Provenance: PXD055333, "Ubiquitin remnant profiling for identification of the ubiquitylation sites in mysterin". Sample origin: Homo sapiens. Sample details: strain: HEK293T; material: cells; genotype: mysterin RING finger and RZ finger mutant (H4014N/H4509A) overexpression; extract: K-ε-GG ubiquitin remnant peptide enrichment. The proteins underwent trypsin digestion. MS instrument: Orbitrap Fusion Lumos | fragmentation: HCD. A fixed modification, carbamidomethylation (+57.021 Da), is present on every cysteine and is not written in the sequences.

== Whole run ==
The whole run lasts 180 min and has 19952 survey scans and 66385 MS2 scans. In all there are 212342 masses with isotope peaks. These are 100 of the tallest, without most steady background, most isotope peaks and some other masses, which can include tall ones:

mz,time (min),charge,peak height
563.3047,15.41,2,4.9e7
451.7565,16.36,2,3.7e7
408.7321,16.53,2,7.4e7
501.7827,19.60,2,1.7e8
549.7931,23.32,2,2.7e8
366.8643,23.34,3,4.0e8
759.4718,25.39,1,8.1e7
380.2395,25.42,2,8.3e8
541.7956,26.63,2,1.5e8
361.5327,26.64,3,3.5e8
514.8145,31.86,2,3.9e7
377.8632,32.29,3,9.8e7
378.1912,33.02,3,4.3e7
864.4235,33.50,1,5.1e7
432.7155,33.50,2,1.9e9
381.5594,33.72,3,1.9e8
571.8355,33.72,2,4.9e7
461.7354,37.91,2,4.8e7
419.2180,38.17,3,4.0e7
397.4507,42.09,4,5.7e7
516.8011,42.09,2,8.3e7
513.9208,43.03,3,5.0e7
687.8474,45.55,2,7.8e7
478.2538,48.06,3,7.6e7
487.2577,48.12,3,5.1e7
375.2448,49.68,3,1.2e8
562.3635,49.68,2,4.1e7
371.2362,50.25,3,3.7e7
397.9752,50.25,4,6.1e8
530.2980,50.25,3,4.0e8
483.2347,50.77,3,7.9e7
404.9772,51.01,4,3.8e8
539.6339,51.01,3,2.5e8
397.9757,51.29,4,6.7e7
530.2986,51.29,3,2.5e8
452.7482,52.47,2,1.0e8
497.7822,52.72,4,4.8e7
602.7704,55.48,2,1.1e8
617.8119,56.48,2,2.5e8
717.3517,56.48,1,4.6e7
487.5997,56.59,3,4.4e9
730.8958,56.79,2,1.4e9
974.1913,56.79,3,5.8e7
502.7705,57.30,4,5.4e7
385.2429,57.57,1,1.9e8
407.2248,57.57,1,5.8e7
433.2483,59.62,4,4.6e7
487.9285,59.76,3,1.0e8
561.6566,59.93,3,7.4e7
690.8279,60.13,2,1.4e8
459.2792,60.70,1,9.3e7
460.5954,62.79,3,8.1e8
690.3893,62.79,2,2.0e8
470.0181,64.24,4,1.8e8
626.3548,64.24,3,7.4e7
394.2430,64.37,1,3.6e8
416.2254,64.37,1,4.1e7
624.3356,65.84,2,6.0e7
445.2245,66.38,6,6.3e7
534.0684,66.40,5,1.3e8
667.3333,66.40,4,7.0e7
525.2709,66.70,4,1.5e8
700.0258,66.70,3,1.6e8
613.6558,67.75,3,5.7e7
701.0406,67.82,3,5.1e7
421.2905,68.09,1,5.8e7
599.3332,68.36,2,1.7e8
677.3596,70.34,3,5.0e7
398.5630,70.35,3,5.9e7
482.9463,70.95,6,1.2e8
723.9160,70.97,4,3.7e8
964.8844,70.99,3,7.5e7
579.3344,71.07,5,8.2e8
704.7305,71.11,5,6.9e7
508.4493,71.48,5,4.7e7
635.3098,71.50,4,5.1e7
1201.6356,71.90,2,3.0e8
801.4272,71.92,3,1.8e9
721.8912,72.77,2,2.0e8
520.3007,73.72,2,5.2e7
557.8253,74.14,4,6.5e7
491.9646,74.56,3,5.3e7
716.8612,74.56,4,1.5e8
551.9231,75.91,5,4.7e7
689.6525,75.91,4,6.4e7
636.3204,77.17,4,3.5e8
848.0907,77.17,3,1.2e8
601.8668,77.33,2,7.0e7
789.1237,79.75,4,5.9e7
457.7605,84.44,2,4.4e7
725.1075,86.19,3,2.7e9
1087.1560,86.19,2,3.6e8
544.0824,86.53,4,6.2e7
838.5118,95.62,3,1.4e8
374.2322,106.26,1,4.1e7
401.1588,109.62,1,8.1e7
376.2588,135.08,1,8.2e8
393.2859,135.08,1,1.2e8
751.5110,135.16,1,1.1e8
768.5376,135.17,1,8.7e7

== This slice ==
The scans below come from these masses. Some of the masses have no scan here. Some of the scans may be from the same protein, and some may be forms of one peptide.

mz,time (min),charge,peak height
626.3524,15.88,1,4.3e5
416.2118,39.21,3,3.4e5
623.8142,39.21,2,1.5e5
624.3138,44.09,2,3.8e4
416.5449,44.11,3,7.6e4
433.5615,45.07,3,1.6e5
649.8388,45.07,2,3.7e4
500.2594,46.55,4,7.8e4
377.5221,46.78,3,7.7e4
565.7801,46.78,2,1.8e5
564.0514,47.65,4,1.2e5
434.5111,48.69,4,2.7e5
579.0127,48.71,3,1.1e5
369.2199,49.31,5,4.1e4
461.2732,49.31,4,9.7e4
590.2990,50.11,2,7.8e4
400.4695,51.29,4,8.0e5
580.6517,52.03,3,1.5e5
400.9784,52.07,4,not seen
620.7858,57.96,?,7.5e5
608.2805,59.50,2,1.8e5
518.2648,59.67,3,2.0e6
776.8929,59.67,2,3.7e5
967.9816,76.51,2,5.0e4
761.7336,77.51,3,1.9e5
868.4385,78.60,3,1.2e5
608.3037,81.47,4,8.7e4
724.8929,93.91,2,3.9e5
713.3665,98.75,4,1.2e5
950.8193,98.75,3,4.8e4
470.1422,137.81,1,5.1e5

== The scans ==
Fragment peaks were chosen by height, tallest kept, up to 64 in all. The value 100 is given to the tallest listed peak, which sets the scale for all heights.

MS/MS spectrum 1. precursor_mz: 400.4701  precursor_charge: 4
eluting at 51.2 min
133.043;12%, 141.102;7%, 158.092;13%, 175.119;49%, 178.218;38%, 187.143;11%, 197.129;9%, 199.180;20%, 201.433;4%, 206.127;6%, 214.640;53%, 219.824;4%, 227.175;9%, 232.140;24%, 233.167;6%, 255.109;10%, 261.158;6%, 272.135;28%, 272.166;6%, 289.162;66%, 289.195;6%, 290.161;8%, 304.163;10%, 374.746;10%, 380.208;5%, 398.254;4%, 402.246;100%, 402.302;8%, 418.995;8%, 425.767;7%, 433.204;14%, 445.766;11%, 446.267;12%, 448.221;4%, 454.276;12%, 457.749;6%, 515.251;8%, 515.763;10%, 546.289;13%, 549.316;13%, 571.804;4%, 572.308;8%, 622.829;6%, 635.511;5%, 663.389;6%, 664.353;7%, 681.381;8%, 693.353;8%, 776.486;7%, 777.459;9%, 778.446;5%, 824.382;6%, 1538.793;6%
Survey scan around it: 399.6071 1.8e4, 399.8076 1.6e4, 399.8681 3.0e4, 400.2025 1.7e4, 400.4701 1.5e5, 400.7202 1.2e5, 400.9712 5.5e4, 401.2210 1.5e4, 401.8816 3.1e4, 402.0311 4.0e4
Interpreted peaks: y1 at 175.119; y2 at 289.162; y3 at 402.246; y4 at 549.316; b2 at 227.175; b5 at 663.389; b6 at 776.486; b7++ at 445.766; y1-NH3 at 158.092; y2-NH3 at 272.135; a2 at 199.180; int. FI-CO at 233.167; int. FI at 261.158; imm(C(cam)) at 133.043; b7++ isotope at 446.267
Assignment: ILK[GG]HGINCFINR
Chance of being right: 0.99
Protein: T-complex protein 1 subunit beta (CCT2, P78371)

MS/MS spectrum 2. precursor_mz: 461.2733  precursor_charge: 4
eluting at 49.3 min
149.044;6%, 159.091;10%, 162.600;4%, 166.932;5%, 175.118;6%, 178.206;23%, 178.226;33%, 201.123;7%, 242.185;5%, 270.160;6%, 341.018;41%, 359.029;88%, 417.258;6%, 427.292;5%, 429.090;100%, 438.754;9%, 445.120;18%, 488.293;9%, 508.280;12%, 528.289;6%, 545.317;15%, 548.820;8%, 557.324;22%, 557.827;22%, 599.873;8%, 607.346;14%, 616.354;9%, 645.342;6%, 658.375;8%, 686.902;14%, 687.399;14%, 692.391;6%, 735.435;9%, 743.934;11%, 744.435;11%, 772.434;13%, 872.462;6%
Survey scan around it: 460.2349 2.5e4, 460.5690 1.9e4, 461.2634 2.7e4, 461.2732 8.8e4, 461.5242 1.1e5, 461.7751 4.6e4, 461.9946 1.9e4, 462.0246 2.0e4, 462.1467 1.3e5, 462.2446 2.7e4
Interpreted peaks: y1 at 175.118; y2 at 417.258; y3 at 545.317; y4 at 616.354; y8++ at 548.820; y10++ at 686.902; b2 at 242.185; b9++ at 557.324; y3-NH3 at 528.289; b9++ isotope at 557.827; y10++ isotope at 687.399
Assignment: LKDLYIRPNIAQK[GG]R
Chance of being right: 0.99
Protein: FACT complex subunit SPT16 (SUPT16H, Q9Y5B9)

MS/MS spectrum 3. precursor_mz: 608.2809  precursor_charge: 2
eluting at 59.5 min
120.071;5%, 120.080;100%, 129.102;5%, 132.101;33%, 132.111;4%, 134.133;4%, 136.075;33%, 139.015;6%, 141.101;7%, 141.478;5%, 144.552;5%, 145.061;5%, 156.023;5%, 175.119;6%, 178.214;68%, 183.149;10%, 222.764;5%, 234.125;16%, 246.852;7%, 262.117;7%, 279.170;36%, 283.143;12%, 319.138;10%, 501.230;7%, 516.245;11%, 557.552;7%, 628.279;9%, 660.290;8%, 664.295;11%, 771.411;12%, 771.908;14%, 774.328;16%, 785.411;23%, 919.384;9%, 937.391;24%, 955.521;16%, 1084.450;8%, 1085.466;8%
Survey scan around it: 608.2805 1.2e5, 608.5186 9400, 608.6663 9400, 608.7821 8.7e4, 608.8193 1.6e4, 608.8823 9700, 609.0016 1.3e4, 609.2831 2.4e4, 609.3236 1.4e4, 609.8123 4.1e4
Interpreted peaks: y1 at 132.101; y2 at 279.170; b2 at 145.061; b4 at 516.245; b6 at 774.328; b7 at 937.391; b8 at 1084.450; b7-H2O at 919.384; int. EK[GG]E at 501.230; int. K[GG]EEY at 664.295; imm(F) at 120.080; imm(Y) at 136.075
Assignment: GSEK[GG]EEYFI
Chance of being right: 0.99
Protein: Small cell adhesion glycoprotein (SMAGP, Q0VAQ4)

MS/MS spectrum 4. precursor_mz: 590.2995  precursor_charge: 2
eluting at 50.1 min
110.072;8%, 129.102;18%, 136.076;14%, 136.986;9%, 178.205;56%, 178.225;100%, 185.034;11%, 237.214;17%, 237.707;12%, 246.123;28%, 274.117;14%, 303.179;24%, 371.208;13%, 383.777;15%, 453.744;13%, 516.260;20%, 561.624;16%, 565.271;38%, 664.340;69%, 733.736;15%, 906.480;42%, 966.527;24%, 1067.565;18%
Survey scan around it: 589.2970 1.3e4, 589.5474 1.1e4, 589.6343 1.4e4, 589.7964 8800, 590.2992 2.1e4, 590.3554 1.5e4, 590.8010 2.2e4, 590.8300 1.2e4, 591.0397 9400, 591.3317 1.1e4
Interpreted peaks: y4 at 565.271; y5 at 664.340; y6 at 906.480; y6++ at 453.744; b2 at 274.117; b3 at 516.260; a2 at 246.123
Assignment: SWK[GG]VFNER
Chance of being right: 0.90
Protein: Protein MIX23 (MIX23, Q4VC31)

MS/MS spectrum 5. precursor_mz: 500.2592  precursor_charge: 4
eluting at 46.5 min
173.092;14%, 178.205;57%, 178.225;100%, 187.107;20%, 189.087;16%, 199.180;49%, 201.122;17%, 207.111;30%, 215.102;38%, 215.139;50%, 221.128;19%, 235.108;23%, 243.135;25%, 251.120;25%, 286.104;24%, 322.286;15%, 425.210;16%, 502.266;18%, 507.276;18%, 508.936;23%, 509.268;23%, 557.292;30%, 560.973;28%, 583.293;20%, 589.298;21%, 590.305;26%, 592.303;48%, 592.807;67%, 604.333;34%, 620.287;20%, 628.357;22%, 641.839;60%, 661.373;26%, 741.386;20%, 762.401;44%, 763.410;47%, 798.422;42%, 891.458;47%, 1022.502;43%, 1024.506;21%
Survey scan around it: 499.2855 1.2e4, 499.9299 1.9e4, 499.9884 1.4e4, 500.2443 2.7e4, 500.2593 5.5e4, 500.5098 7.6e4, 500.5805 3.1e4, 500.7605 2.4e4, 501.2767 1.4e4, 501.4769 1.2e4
Interpreted peaks: y5 at 604.333; y6 at 741.386; y10++ at 592.303; y11++ at 641.839; y12+++ at 508.936; y13++ at 798.422; b2 at 215.102; y10-H2O++ at 583.293; a2 at 187.107; y12+++ isotope at 509.268; y10++ isotope at 592.807
Assignment: VDSTAK[GG]VAEIEHAEKEK
Chance of being right: 0.90
Protein: T-complex protein 1 subunit beta (CCT2, P78371)

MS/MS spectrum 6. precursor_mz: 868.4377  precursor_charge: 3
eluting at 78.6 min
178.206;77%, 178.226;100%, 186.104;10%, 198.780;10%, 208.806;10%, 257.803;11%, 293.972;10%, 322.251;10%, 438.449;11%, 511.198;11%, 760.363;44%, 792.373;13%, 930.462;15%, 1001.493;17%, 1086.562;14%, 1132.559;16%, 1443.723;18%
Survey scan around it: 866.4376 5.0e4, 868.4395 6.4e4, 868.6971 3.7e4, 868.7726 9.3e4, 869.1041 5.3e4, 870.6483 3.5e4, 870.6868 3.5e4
Interpreted peaks: y6 at 760.363; y8 at 930.462; y9 at 1001.493; y10 at 1132.559; y13 at 1443.723
Assignment: GSK[GG]GDCTVLKPTLMAAVPEIMDR
Chance of being right: 0.40
Close rivals: GSKGDCTVLK[GG]PTLMAAVPEIMDR (0.20)
The doubt is over which residue is modified.
Protein: Long-chain-fatty-acid--CoA ligase 4 (ACSL4, O60488), if the peptide is right

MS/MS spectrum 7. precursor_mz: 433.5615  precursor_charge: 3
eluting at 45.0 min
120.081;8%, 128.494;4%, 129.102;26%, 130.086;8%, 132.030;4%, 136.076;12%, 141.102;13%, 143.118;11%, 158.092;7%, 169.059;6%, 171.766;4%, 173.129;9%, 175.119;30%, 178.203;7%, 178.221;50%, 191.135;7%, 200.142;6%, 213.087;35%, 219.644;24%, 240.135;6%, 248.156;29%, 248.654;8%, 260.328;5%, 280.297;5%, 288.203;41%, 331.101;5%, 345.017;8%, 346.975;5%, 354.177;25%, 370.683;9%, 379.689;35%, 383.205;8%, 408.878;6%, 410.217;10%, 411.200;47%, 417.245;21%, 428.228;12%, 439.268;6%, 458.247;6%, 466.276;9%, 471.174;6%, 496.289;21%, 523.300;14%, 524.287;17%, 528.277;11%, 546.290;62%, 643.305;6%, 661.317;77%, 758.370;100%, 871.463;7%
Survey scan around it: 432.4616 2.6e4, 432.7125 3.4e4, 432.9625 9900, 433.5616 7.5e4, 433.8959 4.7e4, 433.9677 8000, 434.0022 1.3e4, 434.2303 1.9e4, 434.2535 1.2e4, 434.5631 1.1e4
Interpreted peaks: y1 at 175.119; y2 at 288.203; y3 at 417.245; y4 at 546.290; y5 at 661.317; y6 at 758.370; y6++ at 379.689; y7 at 871.463; b3 at 428.228; y4-H2O at 528.277; y5-H2O at 643.305; y6-H2O++ at 370.683; b2-NH3 at 169.059; b3-H2O at 410.217; b3-NH3 at 411.200; b4-H2O at 523.300; b4-NH3 at 524.287; a2 at 158.092; int. PD at 213.087; int. PDEE at 471.174
Assignment: QGK[GG]IPDEELR
Chance of being right: 0.99
Protein: Endophilin-A2 (SH3GL1, Q99961) (or a close relative)

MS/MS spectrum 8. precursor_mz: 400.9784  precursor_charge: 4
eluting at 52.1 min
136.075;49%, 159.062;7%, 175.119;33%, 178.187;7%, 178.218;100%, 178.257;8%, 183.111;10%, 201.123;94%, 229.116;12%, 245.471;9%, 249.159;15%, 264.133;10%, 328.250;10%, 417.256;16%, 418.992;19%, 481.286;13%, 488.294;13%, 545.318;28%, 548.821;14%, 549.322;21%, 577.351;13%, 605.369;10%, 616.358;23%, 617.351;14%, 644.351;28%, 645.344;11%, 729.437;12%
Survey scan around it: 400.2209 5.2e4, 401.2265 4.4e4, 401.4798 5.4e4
Compared with scan 2, this peptide measures about 241.18 Da lighter. Shared peaks include that scan's y1, y2, y3, y4 and y8++.
Interpreted peaks: y1 at 175.119; y2 at 417.256; y3 at 545.318; y4 at 616.358; y5 at 729.437; y8++ at 548.821; y9++ at 605.369; b2 at 229.116; b5-NH3 at 644.351; a2 at 201.123; int. IRPN at 481.286; imm(Y) at 136.075
Assignment: DLYIRPNIAQK[GG]R
Chance of being right: 0.99
Protein: FACT complex subunit SPT16 (SUPT16H, Q9Y5B9)

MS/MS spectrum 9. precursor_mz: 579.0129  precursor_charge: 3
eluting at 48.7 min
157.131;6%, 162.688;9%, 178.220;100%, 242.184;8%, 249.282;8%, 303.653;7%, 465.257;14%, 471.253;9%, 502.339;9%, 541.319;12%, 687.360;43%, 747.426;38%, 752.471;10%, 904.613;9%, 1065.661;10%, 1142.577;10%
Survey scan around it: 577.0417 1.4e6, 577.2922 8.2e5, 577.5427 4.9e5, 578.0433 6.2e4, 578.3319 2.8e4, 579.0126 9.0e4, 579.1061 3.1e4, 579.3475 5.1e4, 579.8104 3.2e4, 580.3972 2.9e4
Interpreted peaks: y3 at 502.339; y5 at 752.471; y8 at 1065.661; y13++ at 747.426; y14+++ at 541.319; b2 at 242.184
Assignment: LKGSGNLEAIHIIK[GG]K
Chance of being right: 0.85
Protein: T-complex protein 1 subunit beta (CCT2, P78371)

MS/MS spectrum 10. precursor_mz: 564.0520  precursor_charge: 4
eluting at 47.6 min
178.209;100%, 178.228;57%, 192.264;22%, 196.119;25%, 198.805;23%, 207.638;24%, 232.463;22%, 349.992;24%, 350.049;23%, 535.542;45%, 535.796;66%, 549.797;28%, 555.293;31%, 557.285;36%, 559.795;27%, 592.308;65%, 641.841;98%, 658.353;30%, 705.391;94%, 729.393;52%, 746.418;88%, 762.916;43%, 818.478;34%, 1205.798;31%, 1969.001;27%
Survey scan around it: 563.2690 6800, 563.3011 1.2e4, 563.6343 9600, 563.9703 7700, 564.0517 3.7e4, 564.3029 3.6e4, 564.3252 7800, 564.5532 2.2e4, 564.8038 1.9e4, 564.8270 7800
Interpreted peaks: y10++ at 592.308; y11++ at 641.841; y12++ at 762.916; b6 at 658.353; b7 at 729.393; b9++ at 535.796; p-NH3++++ at 559.795
Assignment: VRVDSTAK[GG]VAEIEHAEKEK
Chance of being right: 0.60
Protein: T-complex protein 1 subunit beta (CCT2, P78371), if the peptide is right

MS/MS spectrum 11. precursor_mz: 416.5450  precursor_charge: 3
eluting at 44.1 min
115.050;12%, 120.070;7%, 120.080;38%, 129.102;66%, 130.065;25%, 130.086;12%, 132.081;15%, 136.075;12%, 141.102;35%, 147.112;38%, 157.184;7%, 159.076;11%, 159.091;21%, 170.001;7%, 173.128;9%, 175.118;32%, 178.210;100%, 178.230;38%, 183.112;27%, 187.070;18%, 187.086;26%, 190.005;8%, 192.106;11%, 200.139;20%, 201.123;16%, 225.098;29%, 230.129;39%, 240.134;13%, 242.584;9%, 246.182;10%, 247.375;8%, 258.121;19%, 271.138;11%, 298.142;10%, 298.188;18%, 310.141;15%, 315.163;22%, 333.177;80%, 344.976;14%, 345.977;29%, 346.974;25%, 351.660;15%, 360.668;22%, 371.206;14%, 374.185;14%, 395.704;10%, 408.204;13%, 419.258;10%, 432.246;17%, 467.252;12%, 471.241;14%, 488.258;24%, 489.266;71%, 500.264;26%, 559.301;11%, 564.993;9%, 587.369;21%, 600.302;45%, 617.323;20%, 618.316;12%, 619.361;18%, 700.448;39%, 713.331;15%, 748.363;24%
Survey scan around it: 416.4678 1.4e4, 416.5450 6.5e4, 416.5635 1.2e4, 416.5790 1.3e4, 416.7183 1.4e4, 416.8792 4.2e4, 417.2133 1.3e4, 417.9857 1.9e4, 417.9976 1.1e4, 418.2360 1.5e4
Interpreted peaks: y1 at 147.112; y3 at 333.177; y4 at 432.246; y5 at 489.266; y6 at 617.323; y7 at 748.363; b2 at 258.121; b3 at 500.264; y1-H2O at 129.102; y1-NH3 at 130.086; y3-H2O at 315.163; y6-NH3 at 600.302; a2 at 230.129; imm(W) at 159.091
Assignment: AWK[GG]MQGVGEK
Chance of being right: 0.99
Protein: Ubiquitin carboxyl-terminal hydrolase 22 (USP22, Q9UPT9)

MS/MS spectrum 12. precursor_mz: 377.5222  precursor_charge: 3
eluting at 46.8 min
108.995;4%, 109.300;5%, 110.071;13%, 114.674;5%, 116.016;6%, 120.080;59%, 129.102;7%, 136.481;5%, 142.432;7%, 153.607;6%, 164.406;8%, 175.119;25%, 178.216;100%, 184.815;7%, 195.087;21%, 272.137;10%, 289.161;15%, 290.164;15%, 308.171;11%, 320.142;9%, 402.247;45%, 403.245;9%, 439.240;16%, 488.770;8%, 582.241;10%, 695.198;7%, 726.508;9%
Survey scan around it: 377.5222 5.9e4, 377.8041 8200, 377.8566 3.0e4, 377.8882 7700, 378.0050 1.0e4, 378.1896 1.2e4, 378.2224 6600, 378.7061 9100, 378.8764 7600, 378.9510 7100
Against scan 1, this peptide measures about 468.31 Da lighter. The peaks in common include scan 1's y1, y2 and y3. Moved by the same mass: scan 1's b5 to 195.087 (b2 here), b6 to 308.171 (b3 here).
Interpreted peaks: y1 at 175.119; y2 at 289.161; y3 at 402.247; b2 at 195.087; b3 at 308.171; b5 at 582.241; y2-NH3 at 272.137; b3-H2O at 290.164; imm(H) at 110.071; imm(F) at 120.080
Assignment: HGINCFINR
Chance of being right: 0.99
Protein: T-complex protein 1 subunit beta (CCT2, P78371)

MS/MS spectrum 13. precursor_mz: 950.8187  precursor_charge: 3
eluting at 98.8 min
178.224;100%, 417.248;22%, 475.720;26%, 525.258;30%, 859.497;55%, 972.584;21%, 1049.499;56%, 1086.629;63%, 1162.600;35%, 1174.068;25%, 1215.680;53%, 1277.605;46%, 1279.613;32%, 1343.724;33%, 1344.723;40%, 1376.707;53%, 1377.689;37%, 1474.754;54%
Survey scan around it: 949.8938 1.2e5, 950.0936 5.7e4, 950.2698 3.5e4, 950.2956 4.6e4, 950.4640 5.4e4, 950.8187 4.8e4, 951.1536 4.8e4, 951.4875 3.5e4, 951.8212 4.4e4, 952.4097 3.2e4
Interpreted peaks: y3 at 417.248; y6 at 859.497; y7 at 972.584; y8 at 1086.629; y9 at 1215.680; y10 at 1343.724; y11 at 1474.754; b8++ at 475.720; b9 at 1049.499; b9++ at 525.258; b10 at 1162.600; b11 at 1277.605; b12 at 1376.707; y10 isotope at 1344.723
Assignment: HVQNQVDEVIDVMQENITK[GG]VIER
Chance of being right: 0.99
Protein: Vesicle-associated membrane protein 4 (VAMP4, O75379)

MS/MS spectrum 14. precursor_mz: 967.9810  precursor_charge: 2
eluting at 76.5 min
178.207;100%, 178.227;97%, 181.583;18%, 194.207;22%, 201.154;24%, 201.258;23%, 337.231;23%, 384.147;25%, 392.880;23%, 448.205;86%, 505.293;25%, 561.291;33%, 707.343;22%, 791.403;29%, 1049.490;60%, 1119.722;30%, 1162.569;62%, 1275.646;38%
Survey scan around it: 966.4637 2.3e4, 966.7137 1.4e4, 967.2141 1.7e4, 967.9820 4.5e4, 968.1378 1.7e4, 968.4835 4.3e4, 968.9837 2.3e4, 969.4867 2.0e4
Interpreted peaks: y4 at 448.205; y5 at 561.291; y7 at 791.403; y9 at 1049.490; y10 at 1162.569; y11 at 1275.646
Assignment: LGSCK[GG]LIEEVMIGEDK
Chance of being right: 0.90
Protein: T-complex protein 1 subunit beta (CCT2, P78371)

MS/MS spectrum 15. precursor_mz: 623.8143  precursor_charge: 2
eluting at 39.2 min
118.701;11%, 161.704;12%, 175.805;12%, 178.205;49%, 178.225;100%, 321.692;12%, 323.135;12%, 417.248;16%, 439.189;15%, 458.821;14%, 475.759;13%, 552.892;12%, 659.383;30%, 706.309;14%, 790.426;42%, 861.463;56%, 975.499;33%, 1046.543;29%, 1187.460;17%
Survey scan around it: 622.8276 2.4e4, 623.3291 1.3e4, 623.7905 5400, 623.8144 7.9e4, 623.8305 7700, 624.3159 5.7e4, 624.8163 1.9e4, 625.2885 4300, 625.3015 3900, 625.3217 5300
Interpreted peaks: y3 at 417.248; y4 at 659.383; y5 at 790.426; y6 at 861.463; y7 at 975.499; y8 at 1046.543; b5-H2O at 439.189
Assignment: EAANAMK[GG]LER
Chance of being right: 0.99
Protein: Long-chain-fatty-acid--CoA ligase 4 (ACSL4, O60488)

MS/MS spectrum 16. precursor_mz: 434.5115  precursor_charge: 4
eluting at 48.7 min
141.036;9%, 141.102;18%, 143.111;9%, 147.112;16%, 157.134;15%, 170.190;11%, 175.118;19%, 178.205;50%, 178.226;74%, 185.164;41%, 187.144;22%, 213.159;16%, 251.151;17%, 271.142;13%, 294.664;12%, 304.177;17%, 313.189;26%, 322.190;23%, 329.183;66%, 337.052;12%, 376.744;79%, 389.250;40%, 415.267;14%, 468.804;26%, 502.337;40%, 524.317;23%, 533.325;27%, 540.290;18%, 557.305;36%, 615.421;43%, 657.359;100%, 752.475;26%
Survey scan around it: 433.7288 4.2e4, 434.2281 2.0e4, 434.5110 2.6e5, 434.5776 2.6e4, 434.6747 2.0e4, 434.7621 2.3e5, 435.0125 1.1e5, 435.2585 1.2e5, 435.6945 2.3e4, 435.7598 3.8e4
Interpreted peaks: y1 at 147.112; y2 at 389.250; y3 at 502.337; y4 at 615.421; y5 at 752.475; y5++ at 376.744; y7++ at 468.804; y8++ at 533.325; b6 at 557.305; y8-H2O++ at 524.317; b3-H2O++ at 141.102; int. AIH at 322.190
Assignment: LKGSGNLEAIHIIK[GG]K
Chance of being right: 0.95
Protein: T-complex protein 1 subunit beta (CCT2, P78371)

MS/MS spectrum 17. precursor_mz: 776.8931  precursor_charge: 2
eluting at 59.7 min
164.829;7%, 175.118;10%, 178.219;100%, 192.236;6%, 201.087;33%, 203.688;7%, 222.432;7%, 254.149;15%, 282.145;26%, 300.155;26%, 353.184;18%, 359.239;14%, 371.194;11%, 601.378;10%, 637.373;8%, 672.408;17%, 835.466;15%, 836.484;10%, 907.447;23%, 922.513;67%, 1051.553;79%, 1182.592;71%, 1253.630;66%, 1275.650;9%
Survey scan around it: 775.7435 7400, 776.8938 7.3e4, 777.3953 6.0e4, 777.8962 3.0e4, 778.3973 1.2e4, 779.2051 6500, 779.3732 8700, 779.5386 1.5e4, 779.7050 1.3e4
Interpreted peaks: y1 at 175.118; y3 at 359.239; y4 at 601.378; y5 at 672.408; y7 at 922.513; y8 at 1051.553; y9 at 1182.592; y10 at 1253.630; b2 at 201.087; b3 at 300.155; b4 at 371.194; b3-H2O at 282.145; b4-H2O at 353.184
Assignment: EAVAMESYAK[GG]ALR
Chance of being right: 0.99
Protein: T-complex protein 1 subunit beta (CCT2, P78371)

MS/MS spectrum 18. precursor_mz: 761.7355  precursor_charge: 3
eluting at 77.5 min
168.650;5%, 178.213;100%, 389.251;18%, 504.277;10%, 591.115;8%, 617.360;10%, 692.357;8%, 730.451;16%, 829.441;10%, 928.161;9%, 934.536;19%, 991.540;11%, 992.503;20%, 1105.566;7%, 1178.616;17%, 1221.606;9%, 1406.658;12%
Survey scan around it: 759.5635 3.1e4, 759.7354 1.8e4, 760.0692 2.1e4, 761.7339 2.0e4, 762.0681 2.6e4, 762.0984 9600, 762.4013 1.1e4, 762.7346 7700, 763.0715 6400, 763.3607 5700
Interpreted peaks: y2 at 389.251; y3 at 504.277; y4 at 617.360; y5 at 730.451; y7 at 934.536; y9 at 1178.616; b9 at 829.441; b10 at 992.503
Assignment: KLGGSLADSYLDEGFLLDK[GG]K
Chance of being right: 0.90
Protein: T-complex protein 1 subunit beta (CCT2, P78371)

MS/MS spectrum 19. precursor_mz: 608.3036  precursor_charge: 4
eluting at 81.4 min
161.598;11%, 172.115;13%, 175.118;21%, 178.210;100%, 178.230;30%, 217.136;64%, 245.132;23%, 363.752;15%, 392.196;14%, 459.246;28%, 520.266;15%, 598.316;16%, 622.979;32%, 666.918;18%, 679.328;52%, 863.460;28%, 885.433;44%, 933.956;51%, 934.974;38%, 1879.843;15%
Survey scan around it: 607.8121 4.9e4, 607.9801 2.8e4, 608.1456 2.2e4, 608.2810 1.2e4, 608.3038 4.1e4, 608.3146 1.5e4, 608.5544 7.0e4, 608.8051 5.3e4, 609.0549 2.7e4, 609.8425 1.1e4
Interpreted peaks: y1 at 175.118; y3 at 459.246; y5 at 679.328; y7 at 863.460; y14++ at 885.433; y15++ at 933.956; y15+++ at 622.979; b2 at 245.132; b3 at 392.196; a2 at 217.136
Assignment: MLFATPPSSTYEK[GG]ALGYFHR
Chance of being right: 0.90
Protein: Regulator of microtubule dynamics protein 1 (RMDN1, Q96DB5)

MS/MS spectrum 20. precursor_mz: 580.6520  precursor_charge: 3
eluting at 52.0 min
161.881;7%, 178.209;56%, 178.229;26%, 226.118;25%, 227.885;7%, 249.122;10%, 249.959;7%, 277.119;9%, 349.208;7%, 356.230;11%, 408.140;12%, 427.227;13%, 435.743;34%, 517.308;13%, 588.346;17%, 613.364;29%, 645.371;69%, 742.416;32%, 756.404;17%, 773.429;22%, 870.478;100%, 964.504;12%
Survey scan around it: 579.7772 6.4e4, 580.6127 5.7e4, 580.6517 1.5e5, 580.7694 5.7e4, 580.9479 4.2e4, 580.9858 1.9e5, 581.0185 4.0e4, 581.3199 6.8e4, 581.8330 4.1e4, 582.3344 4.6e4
Interpreted peaks: y4 at 517.308; y5 at 588.346; y6 at 645.371; y7 at 773.429; b2 at 356.230; b5 at 613.364; b6 at 742.416; b7 at 870.478; b7++ at 435.743; y7-NH3 at 756.404; b7-NH3++ at 427.227; int. QP at 226.118
Assignment: K[GG]LSGLEQPQGALQTR
Chance of being right: 0.99
Protein: WD repeat-containing protein 74 (WDR74, Q6RFH5)

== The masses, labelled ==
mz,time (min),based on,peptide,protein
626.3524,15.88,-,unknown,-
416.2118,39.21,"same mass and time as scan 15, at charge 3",EAANAMK[GG]LER,ACSL4
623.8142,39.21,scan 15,EAANAMK[GG]LER,ACSL4
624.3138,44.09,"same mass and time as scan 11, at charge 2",AWK[GG]MQGVGEK,USP22
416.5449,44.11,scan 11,AWK[GG]MQGVGEK,USP22
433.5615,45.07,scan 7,QGK[GG]IPDEELR,SH3GL1 (or a close relative)
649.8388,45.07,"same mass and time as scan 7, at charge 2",QGK[GG]IPDEELR,SH3GL1 (or a close relative)
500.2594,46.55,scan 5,VDSTAK[GG]VAEIEHAEKEK,CCT2
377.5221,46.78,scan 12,HGINCFINR,CCT2
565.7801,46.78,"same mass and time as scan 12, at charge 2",HGINCFINR,CCT2
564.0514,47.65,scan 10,VRVDSTAK[GG]VAEIEHAEKEK (uncertain),"CCT2, if the peptide is right"
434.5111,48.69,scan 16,LKGSGNLEAIHIIK[GG]K,CCT2
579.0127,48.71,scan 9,LKGSGNLEAIHIIK[GG]K,CCT2
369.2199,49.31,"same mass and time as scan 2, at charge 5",LKDLYIRPNIAQK[GG]R,SUPT16H
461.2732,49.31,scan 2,LKDLYIRPNIAQK[GG]R,SUPT16H
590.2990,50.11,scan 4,SWK[GG]VFNER,MIX23
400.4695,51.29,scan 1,ILK[GG]HGINCFINR,CCT2
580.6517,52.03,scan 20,K[GG]LSGLEQPQGALQTR,WDR74
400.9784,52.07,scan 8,DLYIRPNIAQK[GG]R,SUPT16H
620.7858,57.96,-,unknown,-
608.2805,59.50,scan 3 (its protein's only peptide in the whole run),GSEK[GG]EEYFI,SMAGP (rests on one peptide)
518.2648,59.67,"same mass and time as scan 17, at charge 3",EAVAMESYAK[GG]ALR,CCT2
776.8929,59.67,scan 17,EAVAMESYAK[GG]ALR,CCT2
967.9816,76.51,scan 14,LGSCK[GG]LIEEVMIGEDK,CCT2
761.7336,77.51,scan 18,KLGGSLADSYLDEGFLLDK[GG]K,CCT2
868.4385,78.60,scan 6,GSK[GG]GDCTVLKPTLMAAVPEIMDR (only a guess),"ACSL4, if the peptide is right"
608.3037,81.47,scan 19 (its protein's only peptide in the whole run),MLFATPPSSTYEK[GG]ALGYFHR,RMDN1 (rests on one peptide)
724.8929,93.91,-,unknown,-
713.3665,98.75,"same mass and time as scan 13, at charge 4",HVQNQVDEVIDVMQENITK[GG]VIER,VAMP4
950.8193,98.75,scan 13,HVQNQVDEVIDVMQENITK[GG]VIER,VAMP4
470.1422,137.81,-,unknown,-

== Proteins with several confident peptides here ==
- Scans 1, 5, 9, 12, 14, 16, 17 and 18: 7 peptides of T-complex protein 1 subunit beta (CCT2, P78371). These scans cover residues 190-223, 258-274, 282-293, 343-358 and 432-444 of its 535 residues. Scan 10 may belong here too.
- Scans 2 and 8: 2 peptides of FACT complex subunit SPT16 (SUPT16H, Q9Y5B9). These scans cover residues 662-675 of its 1047 residues.